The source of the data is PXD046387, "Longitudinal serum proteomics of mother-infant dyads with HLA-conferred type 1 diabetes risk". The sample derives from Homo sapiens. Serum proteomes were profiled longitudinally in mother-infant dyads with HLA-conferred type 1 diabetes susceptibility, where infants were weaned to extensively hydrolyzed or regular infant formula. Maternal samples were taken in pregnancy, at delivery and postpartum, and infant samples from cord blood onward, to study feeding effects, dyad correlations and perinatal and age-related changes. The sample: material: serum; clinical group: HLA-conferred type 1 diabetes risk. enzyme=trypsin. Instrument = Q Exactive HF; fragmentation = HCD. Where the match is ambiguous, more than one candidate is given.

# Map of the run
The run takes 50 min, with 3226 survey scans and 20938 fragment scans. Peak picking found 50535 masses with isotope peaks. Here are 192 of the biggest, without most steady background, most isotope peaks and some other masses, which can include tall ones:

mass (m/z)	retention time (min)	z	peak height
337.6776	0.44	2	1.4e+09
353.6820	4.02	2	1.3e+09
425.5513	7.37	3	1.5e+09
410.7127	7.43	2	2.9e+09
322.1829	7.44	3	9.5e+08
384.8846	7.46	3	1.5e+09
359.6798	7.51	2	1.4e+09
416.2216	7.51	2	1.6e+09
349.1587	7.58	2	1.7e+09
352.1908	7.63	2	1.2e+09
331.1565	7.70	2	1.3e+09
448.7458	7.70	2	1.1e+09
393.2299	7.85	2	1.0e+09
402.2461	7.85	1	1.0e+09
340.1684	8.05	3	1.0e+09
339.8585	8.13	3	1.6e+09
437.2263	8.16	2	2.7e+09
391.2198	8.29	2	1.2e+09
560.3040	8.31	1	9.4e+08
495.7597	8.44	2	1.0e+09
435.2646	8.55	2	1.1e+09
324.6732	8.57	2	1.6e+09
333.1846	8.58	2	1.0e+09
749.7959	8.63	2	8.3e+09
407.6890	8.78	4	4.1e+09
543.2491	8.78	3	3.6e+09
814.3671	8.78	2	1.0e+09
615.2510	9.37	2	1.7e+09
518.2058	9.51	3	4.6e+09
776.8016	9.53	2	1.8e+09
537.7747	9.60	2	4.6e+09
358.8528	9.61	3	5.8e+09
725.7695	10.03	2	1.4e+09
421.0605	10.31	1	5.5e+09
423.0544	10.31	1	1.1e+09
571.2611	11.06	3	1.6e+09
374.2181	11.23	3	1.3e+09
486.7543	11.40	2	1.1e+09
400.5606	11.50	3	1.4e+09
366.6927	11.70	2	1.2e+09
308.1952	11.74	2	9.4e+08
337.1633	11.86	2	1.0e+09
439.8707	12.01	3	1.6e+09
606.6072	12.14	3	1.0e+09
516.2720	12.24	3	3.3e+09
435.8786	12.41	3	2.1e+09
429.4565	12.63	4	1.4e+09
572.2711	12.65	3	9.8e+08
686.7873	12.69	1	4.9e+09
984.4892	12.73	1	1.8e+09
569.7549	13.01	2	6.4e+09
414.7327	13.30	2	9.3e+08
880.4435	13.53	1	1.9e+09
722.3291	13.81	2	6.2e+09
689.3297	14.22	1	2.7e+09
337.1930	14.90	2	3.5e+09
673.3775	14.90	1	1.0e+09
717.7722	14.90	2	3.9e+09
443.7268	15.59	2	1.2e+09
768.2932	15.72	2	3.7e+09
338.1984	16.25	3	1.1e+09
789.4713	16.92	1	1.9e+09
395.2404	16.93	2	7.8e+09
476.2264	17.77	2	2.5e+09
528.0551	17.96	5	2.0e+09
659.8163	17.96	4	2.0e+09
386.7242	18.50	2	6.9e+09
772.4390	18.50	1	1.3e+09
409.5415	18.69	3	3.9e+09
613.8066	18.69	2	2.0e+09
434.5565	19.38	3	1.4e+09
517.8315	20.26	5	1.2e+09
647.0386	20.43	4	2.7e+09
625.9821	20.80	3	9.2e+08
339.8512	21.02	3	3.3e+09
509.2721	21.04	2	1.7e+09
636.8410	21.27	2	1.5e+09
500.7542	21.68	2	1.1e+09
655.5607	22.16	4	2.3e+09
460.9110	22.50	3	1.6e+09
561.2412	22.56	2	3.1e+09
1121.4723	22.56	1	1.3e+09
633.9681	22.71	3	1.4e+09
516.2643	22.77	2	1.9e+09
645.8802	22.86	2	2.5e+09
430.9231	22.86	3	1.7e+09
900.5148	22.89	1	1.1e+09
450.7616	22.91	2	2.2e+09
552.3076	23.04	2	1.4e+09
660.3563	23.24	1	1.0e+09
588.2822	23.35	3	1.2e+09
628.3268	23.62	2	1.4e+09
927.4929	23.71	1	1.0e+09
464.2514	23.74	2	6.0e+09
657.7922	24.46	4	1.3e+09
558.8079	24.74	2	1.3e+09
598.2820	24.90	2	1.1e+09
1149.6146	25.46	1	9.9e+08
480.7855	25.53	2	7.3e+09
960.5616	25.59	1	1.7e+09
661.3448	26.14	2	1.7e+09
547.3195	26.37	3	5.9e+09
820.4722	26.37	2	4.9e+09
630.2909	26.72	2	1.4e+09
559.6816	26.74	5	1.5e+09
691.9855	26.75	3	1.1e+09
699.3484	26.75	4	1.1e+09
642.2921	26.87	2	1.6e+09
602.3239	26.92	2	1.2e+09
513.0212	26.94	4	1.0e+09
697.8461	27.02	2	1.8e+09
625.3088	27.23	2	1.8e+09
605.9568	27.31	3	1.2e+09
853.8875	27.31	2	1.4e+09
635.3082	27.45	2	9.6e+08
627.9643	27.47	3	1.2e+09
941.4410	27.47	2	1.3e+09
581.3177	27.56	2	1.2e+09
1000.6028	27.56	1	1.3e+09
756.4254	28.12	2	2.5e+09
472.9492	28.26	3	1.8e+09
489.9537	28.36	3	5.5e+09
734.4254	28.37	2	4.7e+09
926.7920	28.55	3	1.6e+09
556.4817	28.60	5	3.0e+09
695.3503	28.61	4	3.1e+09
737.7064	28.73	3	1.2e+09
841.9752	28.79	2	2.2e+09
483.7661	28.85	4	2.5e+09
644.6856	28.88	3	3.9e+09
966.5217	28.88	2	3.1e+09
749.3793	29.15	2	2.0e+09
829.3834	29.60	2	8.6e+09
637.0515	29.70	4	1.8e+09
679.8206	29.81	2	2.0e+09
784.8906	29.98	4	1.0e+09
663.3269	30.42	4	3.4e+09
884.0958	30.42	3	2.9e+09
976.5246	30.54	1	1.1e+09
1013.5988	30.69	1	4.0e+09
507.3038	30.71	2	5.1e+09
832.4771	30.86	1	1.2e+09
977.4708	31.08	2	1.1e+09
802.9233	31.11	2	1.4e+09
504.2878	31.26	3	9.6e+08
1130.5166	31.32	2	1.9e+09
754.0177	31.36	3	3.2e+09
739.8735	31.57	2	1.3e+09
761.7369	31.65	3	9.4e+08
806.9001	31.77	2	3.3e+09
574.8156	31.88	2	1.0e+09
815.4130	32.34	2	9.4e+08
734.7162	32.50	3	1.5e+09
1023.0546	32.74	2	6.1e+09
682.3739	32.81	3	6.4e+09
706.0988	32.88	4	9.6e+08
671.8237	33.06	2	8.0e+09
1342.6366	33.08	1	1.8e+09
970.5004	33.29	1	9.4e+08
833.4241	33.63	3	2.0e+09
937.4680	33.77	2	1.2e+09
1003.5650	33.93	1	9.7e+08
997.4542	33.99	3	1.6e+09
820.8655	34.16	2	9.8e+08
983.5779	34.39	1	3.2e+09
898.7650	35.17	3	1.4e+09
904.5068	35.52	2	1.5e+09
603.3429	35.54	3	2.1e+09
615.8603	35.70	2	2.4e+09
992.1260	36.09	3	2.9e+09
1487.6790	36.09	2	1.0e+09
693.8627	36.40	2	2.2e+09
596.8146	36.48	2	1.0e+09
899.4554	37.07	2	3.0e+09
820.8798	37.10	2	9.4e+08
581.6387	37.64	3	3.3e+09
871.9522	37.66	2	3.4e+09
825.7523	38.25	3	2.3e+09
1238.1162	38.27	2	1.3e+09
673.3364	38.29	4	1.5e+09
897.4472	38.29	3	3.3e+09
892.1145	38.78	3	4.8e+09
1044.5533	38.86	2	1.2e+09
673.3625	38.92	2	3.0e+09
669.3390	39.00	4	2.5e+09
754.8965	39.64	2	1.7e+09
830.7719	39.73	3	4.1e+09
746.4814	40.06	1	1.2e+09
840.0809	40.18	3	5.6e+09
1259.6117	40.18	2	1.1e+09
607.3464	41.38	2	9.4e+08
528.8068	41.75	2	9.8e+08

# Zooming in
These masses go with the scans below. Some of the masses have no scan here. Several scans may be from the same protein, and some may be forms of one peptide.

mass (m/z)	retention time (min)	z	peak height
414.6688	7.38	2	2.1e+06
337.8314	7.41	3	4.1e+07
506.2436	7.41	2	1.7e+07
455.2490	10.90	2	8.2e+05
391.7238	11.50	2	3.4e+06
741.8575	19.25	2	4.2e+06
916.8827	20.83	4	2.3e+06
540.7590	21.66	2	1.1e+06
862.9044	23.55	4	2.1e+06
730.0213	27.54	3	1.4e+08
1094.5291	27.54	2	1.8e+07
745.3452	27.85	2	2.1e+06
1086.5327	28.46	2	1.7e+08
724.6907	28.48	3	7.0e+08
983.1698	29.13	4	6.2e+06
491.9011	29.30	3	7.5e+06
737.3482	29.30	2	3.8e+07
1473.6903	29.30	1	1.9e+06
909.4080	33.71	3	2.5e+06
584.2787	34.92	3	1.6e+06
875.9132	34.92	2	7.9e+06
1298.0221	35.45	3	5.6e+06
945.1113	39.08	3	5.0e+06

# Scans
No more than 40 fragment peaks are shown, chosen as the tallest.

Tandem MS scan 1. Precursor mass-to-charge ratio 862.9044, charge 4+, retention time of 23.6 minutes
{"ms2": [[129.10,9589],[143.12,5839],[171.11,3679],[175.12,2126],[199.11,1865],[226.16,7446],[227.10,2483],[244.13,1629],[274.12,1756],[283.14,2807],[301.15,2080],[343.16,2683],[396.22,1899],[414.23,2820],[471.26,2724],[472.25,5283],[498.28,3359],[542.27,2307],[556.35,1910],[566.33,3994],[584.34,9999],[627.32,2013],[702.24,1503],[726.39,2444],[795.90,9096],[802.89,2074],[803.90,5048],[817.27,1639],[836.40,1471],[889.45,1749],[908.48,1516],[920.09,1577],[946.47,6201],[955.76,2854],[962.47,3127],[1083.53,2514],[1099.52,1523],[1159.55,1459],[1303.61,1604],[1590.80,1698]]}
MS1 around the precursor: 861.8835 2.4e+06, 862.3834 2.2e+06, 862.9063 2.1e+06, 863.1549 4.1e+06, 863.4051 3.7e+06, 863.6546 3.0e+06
Top hit: AVGDKLP[Oxidation]EC[Carbamidomethyl]EADDGC[Carbamidomethyl]PKPPEIAHGYVEHSVR
Conf.: 25%
Source protein: Haptoglobin (HP, P00738), if the peptide is right
Explained peaks: {"b(6)": 584.34, "y(14)++": 795.90, "int PK": 226.16, "y(8)": 946.47, "a(2)": 143.12, "b(6)-H2O": 566.33, "b(2)": 171.11, "y(4)": 498.28, "y(25)+++": 955.76, "int GDKL": 414.23, "b(5)": 471.26, "b(4)": 343.16, "y(9)": 1083.53, "int PE": 227.10, "y(6)": 726.39, "y(9)++": 542.27, "y(1)": 175.12, "int GDK": 301.15, "y(5)": 627.32, "a(6)": 556.35, "int PE-CO": 199.11, "y(7)": 889.45, "y(14)": 1590.80, "int DK": 244.13, "y(16)++": 908.48}

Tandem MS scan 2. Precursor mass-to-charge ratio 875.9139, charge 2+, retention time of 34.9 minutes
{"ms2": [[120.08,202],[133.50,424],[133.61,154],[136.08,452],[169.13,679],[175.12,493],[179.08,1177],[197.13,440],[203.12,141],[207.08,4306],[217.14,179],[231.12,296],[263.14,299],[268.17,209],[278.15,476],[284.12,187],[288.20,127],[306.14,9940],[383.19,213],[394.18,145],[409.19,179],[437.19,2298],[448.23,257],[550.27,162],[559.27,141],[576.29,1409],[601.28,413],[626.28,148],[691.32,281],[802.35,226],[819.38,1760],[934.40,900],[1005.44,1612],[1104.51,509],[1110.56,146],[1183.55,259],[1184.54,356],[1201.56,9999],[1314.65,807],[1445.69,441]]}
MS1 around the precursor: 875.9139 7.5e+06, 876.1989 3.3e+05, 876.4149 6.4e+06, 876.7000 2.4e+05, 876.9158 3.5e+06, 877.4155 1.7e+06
Top hit: [Carbamyl]-YVMLPVADQDQC[Carbamidomethyl]IR
Conf.: 90%
Source protein: Haptoglobin (HP, P00738)
Explained peaks: {"y(10)": 1201.56, "b(2)": 306.14, "b(1)": 207.08, "b(3)": 437.19, "y(6)": 819.38, "y(8)": 1005.44, "y(4)": 576.29, "a(1)": 179.08, "y(7)": 934.40, "y(11)": 1314.65, "int PV-CO": 169.13, "y(9)": 1104.51, "y(1)": 175.12, "a(2)": 278.15, "imm Y": 136.08, "y(12)": 1445.69, "int PV": 197.13, "y(10)++": 601.28, "y(10)-NH3": 1184.54, "int VM": 231.12, "y(5)": 691.32, "y(10)-H2O": 1183.55, "y(3)": 448.23, "y(6)-NH3": 802.35, "int PVAD": 383.19, "int PVA": 268.17, "a(3)": 409.19, "b(4)": 550.27, "int PVADQD": 626.28, "int VM-CO": 203.12, "y(4)-NH3": 559.27, "y(2)": 288.20}

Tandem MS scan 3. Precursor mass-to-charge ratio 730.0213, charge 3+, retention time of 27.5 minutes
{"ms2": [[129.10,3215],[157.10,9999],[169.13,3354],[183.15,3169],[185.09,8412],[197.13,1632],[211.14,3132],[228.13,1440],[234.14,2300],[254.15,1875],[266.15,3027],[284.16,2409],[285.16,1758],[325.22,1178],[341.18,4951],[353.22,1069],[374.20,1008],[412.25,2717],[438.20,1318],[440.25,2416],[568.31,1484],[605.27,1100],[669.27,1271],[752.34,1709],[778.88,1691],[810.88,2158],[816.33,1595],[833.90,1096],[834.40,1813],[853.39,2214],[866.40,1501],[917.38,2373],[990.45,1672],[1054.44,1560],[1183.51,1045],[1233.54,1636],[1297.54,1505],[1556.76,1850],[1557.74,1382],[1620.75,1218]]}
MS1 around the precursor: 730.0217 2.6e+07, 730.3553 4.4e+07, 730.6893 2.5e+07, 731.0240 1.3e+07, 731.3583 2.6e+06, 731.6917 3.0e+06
Top hit: SPVGVQPILNEHTFC[Carbamidomethyl]AGM[Oxidation]SK
Conf.: 99%
Source protein: Haptoglobin (HP, P00738)
Explained peaks: {"a(2)": 157.10, "b(2)": 185.09, "b(4)": 341.18, "int PV-CO": 169.13, "y(1)-H2O": 129.10, "int PI-CO": 183.15, "int PI": 211.14, "b(3)-H2O": 266.15, "a(5)": 412.25, "b(5)": 440.25, "b(3)": 284.16, "y(8)": 917.38, "y(2)": 234.14, "y(8)-CH4SO": 853.39, "y(14)++": 810.88, "int PVG": 254.15, "int GVQ": 285.16, "y(7)-CH4SO": 752.34, "y(14)-CH4SO++": 778.88, "y(9)-CH4SO": 990.45, "y(11)-CH4SO": 1233.54, "int PV": 197.13, "y(7)": 816.33, "y(9)": 1054.44, "y(11)": 1297.54, "y(15)-NH3++": 866.40, "b(6)": 568.31, "int VQ": 228.13, "y(4)": 438.20, "y(6)": 669.27, "y(14)": 1620.75, "y(6)-CH4SO": 605.27, "int PVGV": 353.22, "y(4)-CH4SO": 374.20}

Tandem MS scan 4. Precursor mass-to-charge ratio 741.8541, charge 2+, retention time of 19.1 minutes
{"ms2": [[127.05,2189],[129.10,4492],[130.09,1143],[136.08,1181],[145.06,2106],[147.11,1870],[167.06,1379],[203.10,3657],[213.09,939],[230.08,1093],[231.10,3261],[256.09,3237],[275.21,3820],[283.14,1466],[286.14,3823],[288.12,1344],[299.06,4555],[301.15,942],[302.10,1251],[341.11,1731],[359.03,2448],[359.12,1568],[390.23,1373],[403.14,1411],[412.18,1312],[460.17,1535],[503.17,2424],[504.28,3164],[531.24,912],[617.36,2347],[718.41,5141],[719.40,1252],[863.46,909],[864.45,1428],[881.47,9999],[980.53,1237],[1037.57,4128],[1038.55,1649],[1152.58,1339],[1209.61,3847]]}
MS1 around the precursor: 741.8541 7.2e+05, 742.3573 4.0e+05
Top hit: [Carbamyl]-TEGDGVYTLNDKK
Conf.: 90%
Source protein: Haptoglobin (HP, P00738) (or a close relative)
Explained peaks: {"y(7)": 881.47, "y(6)": 718.41, "y(1)-H2O": 129.10, "y(9)": 1037.57, "y(11)": 1209.61, "y(2)": 275.21, "b(2)-H2O": 256.09, "y(4)": 504.28, "b(5)": 503.17, "y(5)": 617.36, "b(1)": 145.06, "y(1)": 147.11, "int EGDG": 359.12, "y(7)-NH3": 864.45, "y(3)": 390.23, "int EGD": 302.10, "imm Y": 136.08, "y(1)-NH3": 130.09, "int ND": 230.08, "y(7)-H2O": 863.46}

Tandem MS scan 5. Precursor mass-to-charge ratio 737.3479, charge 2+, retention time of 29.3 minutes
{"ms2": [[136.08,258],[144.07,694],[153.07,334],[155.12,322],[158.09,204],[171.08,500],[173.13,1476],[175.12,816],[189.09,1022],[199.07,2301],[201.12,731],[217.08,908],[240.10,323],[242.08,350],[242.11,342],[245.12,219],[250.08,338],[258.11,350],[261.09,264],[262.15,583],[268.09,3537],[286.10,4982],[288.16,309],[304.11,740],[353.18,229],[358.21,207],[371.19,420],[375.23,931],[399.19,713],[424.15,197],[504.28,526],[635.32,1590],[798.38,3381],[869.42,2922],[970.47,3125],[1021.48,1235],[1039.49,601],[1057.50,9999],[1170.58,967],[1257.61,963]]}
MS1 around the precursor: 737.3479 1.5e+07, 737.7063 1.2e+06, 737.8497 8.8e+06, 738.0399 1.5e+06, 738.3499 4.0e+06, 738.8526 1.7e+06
Top hit: DTSISTAYMELSR
Conf.: 99%
Source protein: Immunoglobulin heavy variable 1-2 (IGHV1-2, P23083)
Explained peaks: {"y(9)": 1057.50, "b(3)-H2O": 286.10, "y(6)": 798.38, "y(8)": 970.47, "y(7)": 869.42, "b(2)-H2O": 199.07, "y(5)": 635.32, "int SI-CO": 173.13, "a(2)": 189.09, "y(10)": 1170.58, "y(11)": 1257.61, "y(3)": 375.23, "b(2)": 217.08, "y(1)": 175.12, "b(3)": 304.11, "int SI": 201.12, "b(4)-H2O": 399.19, "y(9)-H2O": 1039.49, "y(2)": 262.15, "y(4)": 504.28, "int SIS": 288.16, "int ME": 261.09, "imm Y": 136.08, "y(2)-NH3": 245.12, "y(3)-NH3": 358.21, "y(1)-NH3": 158.09, "int YME": 424.15}

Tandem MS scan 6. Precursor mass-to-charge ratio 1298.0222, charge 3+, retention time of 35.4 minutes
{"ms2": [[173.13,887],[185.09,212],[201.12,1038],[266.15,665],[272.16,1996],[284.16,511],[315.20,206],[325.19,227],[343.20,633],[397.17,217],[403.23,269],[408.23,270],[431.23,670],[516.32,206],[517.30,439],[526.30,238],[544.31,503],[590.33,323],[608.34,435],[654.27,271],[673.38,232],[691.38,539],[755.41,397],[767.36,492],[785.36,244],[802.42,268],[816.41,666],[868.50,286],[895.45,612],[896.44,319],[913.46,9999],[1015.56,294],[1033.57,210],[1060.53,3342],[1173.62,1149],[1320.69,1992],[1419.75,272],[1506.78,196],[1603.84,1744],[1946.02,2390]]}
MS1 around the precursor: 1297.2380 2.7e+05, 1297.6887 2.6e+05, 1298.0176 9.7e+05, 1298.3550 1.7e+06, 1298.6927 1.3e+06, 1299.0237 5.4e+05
Top hit: unassigned

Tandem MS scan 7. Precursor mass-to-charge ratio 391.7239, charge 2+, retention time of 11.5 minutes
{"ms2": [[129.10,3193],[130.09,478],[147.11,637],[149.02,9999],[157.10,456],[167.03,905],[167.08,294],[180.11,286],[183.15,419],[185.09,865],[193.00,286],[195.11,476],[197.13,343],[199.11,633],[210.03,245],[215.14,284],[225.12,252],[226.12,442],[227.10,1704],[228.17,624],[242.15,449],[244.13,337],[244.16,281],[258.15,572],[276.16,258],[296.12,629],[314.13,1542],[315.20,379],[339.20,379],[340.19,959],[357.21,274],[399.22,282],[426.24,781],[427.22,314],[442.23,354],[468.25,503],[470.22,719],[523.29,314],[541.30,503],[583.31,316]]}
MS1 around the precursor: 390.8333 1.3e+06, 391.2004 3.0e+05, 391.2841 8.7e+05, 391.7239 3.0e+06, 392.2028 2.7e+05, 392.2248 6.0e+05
Top hit: not identified

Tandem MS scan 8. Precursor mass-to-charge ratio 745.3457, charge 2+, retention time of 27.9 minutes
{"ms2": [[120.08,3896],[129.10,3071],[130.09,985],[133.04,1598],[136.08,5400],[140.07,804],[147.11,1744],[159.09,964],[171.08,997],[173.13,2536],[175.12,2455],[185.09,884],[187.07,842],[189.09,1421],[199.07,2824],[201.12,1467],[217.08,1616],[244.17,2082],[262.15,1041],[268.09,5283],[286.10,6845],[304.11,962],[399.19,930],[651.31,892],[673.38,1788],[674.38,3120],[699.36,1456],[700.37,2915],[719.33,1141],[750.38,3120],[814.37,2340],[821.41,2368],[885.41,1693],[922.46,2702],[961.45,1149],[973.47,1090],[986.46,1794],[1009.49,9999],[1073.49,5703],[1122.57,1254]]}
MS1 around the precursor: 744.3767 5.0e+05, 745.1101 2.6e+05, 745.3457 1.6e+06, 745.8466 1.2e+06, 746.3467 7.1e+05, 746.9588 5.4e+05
Relative to scan 5, this peptide measures about 16.00 Da heavier. The peaks in common include that scan's b(2), b(3), y(1) and y(2). Moved by the same mass: that scan's y(5) to 651.31, y(6) to 814.37, y(7) to 885.41, y(8) to 986.46, y(9) to 1073.49.
Top hit: DTSISTAYM[Oxidation]ELSR
Conf.: 99%
Source protein: Immunoglobulin heavy variable 1-2 (IGHV1-2, P23083)
Explained peaks: {"y(9)-CH4SO": 1009.49, "b(3)-H2O": 286.10, "y(9)": 1073.49, "imm Y": 136.08, "y(6)-CH4SO": 750.38, "b(2)-H2O": 199.07, "y(8)-CH4SO": 922.46, "y(1)": 175.12, "y(7)-CH4SO": 821.41, "y(6)": 814.37, "y(8)": 986.46, "y(7)": 885.41, "b(2)": 217.08, "a(2)": 189.09, "y(10)-CH4SO": 1122.57, "y(2)": 262.15, "b(3)": 304.11, "b(4)-H2O": 399.19, "y(5)": 651.31}

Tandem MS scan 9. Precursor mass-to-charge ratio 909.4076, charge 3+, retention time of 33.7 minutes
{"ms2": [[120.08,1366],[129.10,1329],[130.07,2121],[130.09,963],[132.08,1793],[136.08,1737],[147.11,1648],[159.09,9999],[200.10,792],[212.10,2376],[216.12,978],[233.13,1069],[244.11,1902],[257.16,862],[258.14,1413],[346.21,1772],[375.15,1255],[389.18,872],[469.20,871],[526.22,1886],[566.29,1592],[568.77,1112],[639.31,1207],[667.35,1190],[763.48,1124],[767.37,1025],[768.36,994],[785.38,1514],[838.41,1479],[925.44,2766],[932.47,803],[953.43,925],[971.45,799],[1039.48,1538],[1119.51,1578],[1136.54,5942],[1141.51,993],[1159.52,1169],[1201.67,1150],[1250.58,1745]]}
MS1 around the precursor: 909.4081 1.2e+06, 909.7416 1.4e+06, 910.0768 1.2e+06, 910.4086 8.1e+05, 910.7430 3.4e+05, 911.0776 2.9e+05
Top hit: QATGQGLEWMGWMNPNSGNTGYAQK
Conf.: 99%
Source protein: Immunoglobulin heavy variable 1-8 (IGHV1-8, P0DP01)
Explained peaks: {"imm W": 159.09, "y(11)": 1136.54, "y(9)": 925.44, "int NP": 212.10, "int GW": 244.11, "b(6)-NH3": 526.22, "y(3)": 346.21, "y(12)": 1250.58, "imm Y": 136.08, "y(1)": 147.11, "y(5)": 566.29, "y(11)-NH3": 1119.51, "y(10)": 1039.48, "b(8)": 785.38, "y(8)": 838.41, "y(2)-NH3": 258.14, "y(1)-H2O": 129.10, "int WMG": 375.15, "b(7)-NH3": 639.31, "y(6)": 667.35, "b(11)": 1159.52, "y(11)++": 568.77, "b(8)-H2O": 767.37, "b(8)-NH3": 768.36, "b(11)-H2O": 1141.51, "int GW-CO": 216.12, "y(1)-NH3": 130.09, "b(9)-H2O": 953.43, "b(5)-NH3": 469.20, "y(2)-H2O": 257.16, "b(9)": 971.45, "b(2)": 200.10}

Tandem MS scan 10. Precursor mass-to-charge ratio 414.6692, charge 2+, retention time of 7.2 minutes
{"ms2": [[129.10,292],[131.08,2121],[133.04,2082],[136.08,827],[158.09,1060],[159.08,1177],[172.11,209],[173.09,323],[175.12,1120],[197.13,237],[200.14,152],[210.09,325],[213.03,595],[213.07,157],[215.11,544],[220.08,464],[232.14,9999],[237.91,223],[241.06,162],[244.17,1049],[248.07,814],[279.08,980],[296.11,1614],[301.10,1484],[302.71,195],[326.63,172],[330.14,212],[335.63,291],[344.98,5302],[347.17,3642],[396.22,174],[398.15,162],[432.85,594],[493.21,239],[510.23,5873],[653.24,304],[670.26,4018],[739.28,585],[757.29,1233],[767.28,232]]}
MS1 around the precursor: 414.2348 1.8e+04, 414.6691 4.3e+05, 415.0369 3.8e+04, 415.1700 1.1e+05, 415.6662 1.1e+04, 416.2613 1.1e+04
Top hit: ASC[Carbamidomethyl]YDGR
Conf.: 99%
Source protein: Coagulation factor XII (F12, P00748)
Explained peaks: {"y(2)": 232.14, "y(4)": 510.23, "y(5)": 670.26, "y(3)": 347.17, "a(2)": 131.08, "imm C(cam)": 133.04, "b(3)-H2O": 301.10, "y(6)": 757.29, "b(2)": 159.08, "y(1)": 175.12, "y(1)-NH3": 158.09, "imm Y": 136.08, "int SC[Carbamidomethyl]": 248.07, "y(6)-H2O": 739.28, "y(2)-NH3": 215.11, "int SC[Carbamidomethyl]-CO": 220.08, "y(5)-NH3": 653.24, "y(5)++": 335.63, "y(4)-NH3": 493.21, "y(3)-NH3": 330.14, "y(5)-H2O++": 326.63}

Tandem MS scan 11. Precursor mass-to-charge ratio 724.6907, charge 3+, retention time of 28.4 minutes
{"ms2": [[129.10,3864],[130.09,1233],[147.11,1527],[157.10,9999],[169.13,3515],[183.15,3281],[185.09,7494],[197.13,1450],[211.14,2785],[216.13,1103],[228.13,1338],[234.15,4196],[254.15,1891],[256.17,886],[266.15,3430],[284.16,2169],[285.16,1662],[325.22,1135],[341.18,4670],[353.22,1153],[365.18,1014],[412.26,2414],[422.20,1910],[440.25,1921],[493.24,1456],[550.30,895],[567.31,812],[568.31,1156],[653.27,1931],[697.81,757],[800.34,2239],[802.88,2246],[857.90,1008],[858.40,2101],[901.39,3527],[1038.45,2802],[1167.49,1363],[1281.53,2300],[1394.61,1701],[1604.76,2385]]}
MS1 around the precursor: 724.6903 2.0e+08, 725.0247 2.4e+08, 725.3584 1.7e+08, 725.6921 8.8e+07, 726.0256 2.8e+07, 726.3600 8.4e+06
Relative to scan 3, the neutral mass is about 15.99 Da lighter. Recurring here: that scan's b(2), b(3), b(4), b(5), b(6) and y(2). Moved by the same mass: that scan's y(6) to 653.27, y(7) to 800.34, y(8) to 901.39, y(9) to 1038.45, y(11) to 1281.53.
Top hit: SPVGVQPILNEHTFC[Carbamidomethyl]AGMSK
Conf.: 99%
Source protein: Haptoglobin (HP, P00738)
Explained peaks: {"a(2)": 157.10, "b(2)": 185.09, "b(4)": 341.18, "y(2)": 234.15, "y(1)-H2O": 129.10, "y(8)": 901.39, "int PV-CO": 169.13, "b(3)-H2O": 266.15, "int PI-CO": 183.15, "y(9)": 1038.45, "int PI": 211.14, "a(5)": 412.26, "y(14)": 1604.76, "y(11)": 1281.53, "y(14)++": 802.88, "y(7)": 800.34, "b(3)": 284.16, "y(15)-NH3++": 858.40, "y(6)": 653.27, "b(5)": 440.25, "int PVG": 254.15, "y(12)": 1394.61, "int GVQ": 285.16, "y(1)": 147.11, "y(5)": 493.24, "int PV": 197.13, "y(10)": 1167.49, "int VQ": 228.13, "y(1)-NH3": 130.09, "b(6)": 568.31, "int PVGV": 353.22, "y(2)-H2O": 216.13, "y(3)": 365.18, "y(15)-H2O++": 857.90, "b(6)-H2O": 550.30, "a(3)": 256.17, "int PILNE": 567.31, "y(12)++": 697.81}

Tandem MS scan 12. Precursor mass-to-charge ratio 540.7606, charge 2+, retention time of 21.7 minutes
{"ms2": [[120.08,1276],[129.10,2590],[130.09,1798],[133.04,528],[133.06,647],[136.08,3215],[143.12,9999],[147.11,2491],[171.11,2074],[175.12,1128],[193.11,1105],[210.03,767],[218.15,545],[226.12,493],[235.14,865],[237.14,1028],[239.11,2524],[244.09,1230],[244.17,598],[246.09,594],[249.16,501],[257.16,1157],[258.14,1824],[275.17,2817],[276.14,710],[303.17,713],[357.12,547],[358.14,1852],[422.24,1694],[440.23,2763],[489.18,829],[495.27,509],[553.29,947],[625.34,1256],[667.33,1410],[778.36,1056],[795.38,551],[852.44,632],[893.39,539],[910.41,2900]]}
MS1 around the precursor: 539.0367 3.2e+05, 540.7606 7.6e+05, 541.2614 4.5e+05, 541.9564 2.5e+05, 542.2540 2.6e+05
Top hit: GIDQNMFQK
Conf.: 99%
Source protein: Platelet glycoprotein V (GP5, P40197)
Explained peaks: {"a(2)": 143.12, "y(7)": 910.41, "y(2)": 275.17, "y(1)-H2O": 129.10, "y(1)": 147.11, "b(2)": 171.11, "int DQN": 358.14, "a(3)": 258.14, "y(1)-NH3": 130.09, "y(3)": 422.24, "y(5)": 667.33, "imm F": 120.08, "int DQ": 244.09, "y(2)-H2O": 257.16, "y(6)-NH3": 778.36, "y(4)": 553.29, "int DQNM": 489.18, "int FQ": 276.14, "int NM": 246.09, "y(6)": 795.38, "y(7)-NH3": 893.39}

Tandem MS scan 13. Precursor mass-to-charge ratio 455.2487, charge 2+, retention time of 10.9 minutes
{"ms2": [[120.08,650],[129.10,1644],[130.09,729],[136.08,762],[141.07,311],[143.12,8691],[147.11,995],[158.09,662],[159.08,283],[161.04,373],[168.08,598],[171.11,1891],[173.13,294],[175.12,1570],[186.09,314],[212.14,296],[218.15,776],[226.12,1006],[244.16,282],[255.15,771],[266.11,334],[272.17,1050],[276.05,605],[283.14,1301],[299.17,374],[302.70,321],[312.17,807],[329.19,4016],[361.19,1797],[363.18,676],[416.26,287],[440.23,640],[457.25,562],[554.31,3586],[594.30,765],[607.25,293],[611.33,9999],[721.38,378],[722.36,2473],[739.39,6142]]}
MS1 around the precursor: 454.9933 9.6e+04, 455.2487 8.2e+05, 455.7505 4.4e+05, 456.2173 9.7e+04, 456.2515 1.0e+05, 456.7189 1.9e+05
Top hit: GIQGPQGPR
Conf.: 99%
Source protein: Collagen alpha-1(II) chain (COL2A1, P02458)
Explained peaks: {"y(6)": 611.33, "a(2)": 143.12, "y(7)": 739.39, "y(3)": 329.19, "y(5)": 554.31, "y(7)-NH3": 722.36, "b(2)": 171.11, "y(1)": 175.12, "int QGP": 283.14, "y(2)": 272.17, "int PQ": 226.12, "y(3)-NH3": 312.17, "y(2)-NH3": 255.15, "y(6)-NH3": 594.30, "y(1)-NH3": 158.09, "y(4)-NH3": 440.23, "y(4)": 457.25, "b(3)": 299.17, "int QG": 186.09}

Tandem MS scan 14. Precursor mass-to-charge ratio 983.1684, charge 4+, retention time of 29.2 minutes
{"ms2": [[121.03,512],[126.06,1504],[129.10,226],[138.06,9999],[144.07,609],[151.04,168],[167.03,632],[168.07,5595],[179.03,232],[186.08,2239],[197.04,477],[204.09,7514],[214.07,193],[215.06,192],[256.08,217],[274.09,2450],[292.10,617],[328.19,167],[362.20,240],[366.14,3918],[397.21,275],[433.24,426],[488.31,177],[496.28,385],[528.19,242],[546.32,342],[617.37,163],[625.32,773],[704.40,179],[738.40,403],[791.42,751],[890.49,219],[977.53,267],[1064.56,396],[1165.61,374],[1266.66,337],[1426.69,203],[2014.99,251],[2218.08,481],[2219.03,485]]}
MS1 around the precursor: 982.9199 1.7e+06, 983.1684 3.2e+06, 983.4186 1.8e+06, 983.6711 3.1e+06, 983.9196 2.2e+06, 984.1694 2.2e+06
Top hit: VIDFN[Glycan:HexNAc4Hex5NeuAc1]C[Carbamidomethyl]TTSSVSSALANTK as its M+1 isotope
Conf.: 90%
Source protein: Histidine-rich glycoprotein (HRG, P04196)
Explained peaks: {"HexNAc fragment oxonium": 138.06, "HexNAc oxonium": 204.09, "HexNAc-2H2O oxonium": 168.07, "HexHexNAc oxonium": 366.14, "NeuAc-H2O oxonium": 274.09, "HexNAc-H2O oxonium": 186.08, "y(13)-NH3++": 625.32, "y(8)": 791.42, "NeuAc oxonium": 292.10, "HexNAc fragment oxonium": 144.07, "Y1": 2218.08, "y(4)": 433.24, "y(11)": 1064.56, "y(12)": 1165.61, "y(5)": 546.32, "y(13)": 1266.66, "y(10)": 977.53, "Y0": 2014.99, "Hex2HexNAc oxonium": 528.19, "y(3)": 362.20, "y(1)-H2O": 129.10, "y(9)": 890.49, "y(14)": 1426.69, "y(7)": 704.40, "b(3)": 328.19, "y(6)": 617.37}

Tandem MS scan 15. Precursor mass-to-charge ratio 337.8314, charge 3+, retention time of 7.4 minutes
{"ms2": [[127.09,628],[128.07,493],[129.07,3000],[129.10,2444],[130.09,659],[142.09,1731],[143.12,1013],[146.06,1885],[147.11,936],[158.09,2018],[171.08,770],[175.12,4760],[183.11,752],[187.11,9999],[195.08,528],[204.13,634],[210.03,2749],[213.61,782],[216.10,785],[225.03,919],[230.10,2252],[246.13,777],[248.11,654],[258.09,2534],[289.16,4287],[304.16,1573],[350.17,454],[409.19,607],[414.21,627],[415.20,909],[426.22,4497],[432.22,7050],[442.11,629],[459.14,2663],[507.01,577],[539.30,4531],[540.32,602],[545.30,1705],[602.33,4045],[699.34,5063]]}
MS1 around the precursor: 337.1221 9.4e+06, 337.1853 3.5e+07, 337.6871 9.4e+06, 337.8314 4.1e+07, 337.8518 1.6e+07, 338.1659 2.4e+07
Top hit: TNPC[Carbamidomethyl]LHGGR
Conf.: 99%
Source protein: Coagulation factor XII (F12, P00748)
Explained peaks: {"y(6)": 699.34, "y(1)": 175.12, "y(5)": 539.30, "y(4)": 426.22, "y(3)": 289.16, "y(1)-NH3": 158.09, "b(2)": 216.10, "y(4)++": 213.61, "y(4)-NH3": 409.19, "y(6)++": 350.17}

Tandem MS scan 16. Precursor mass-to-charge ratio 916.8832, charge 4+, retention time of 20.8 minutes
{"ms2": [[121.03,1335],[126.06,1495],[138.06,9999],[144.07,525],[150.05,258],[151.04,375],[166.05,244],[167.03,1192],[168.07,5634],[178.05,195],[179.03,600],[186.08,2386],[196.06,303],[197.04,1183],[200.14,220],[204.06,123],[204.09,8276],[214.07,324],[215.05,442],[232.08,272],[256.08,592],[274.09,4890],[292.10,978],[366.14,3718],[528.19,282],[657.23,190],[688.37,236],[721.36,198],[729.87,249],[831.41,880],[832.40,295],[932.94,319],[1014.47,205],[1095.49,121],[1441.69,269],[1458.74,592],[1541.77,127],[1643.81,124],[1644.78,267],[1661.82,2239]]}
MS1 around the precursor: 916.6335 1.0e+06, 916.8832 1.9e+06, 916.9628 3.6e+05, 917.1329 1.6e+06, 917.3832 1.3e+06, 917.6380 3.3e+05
Top hit: unassigned

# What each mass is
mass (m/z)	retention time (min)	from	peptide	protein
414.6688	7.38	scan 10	ASC[Carbamidomethyl]YDGR	F12
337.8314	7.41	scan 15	TNPC[Carbamidomethyl]LHGGR	F12
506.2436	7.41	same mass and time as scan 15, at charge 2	TNPC[Carbamidomethyl]LHGGR	F12
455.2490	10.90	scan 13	GIQGPQGPR	COL2A1
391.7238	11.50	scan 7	unknown	-
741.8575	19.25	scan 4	[Carbamyl]-TEGDGVYTLNDKK	HP (or a close relative)
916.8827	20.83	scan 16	unknown	-
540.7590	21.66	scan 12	GIDQNMFQK	GP5
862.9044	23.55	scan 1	AVGDKLP[Oxidation]EC[Carbamidomethyl]EADDGC[Carbamidomethyl]PKPPEIAHGYVEHSVR (only a guess)	HP, if the peptide is right
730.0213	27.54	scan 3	SPVGVQPILNEHTFC[Carbamidomethyl]AGM[Oxidation]SK	HP
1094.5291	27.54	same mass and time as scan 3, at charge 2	SPVGVQPILNEHTFC[Carbamidomethyl]AGM[Oxidation]SK	HP
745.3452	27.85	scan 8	DTSISTAYM[Oxidation]ELSR	IGHV1-2
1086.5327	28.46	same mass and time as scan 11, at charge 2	SPVGVQPILNEHTFC[Carbamidomethyl]AGMSK	HP
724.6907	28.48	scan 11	SPVGVQPILNEHTFC[Carbamidomethyl]AGMSK	HP
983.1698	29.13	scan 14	VIDFN[Glycan:HexNAc4Hex5NeuAc1]C[Carbamidomethyl]TTSSVSSALANTK as its M+1 isotope	HRG
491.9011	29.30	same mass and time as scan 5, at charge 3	DTSISTAYMELSR	IGHV1-2
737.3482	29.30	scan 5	DTSISTAYMELSR	IGHV1-2
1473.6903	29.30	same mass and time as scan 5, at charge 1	DTSISTAYMELSR	IGHV1-2
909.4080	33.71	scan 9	QATGQGLEWMGWMNPNSGNTGYAQK	IGHV1-8
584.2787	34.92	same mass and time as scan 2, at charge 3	[Carbamyl]-YVMLPVADQDQC[Carbamidomethyl]IR	HP
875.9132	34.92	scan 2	[Carbamyl]-YVMLPVADQDQC[Carbamidomethyl]IR	HP
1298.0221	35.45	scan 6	unknown	-
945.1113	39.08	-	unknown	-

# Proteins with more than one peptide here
- Scans 2, 3, 4 and 11: 3 peptides of Haptoglobin (HP, P00738). These scans cover residues 60-72, 298-311 and 326-345 of its 406 residues. 1 of the peptides could also come from a close relative. Scan 1 may belong here too.
- Scans 10 and 15: 2 peptides of Coagulation factor XII (F12, P00748). These scans cover residues 180-188 and 215-221 of its 615 residues.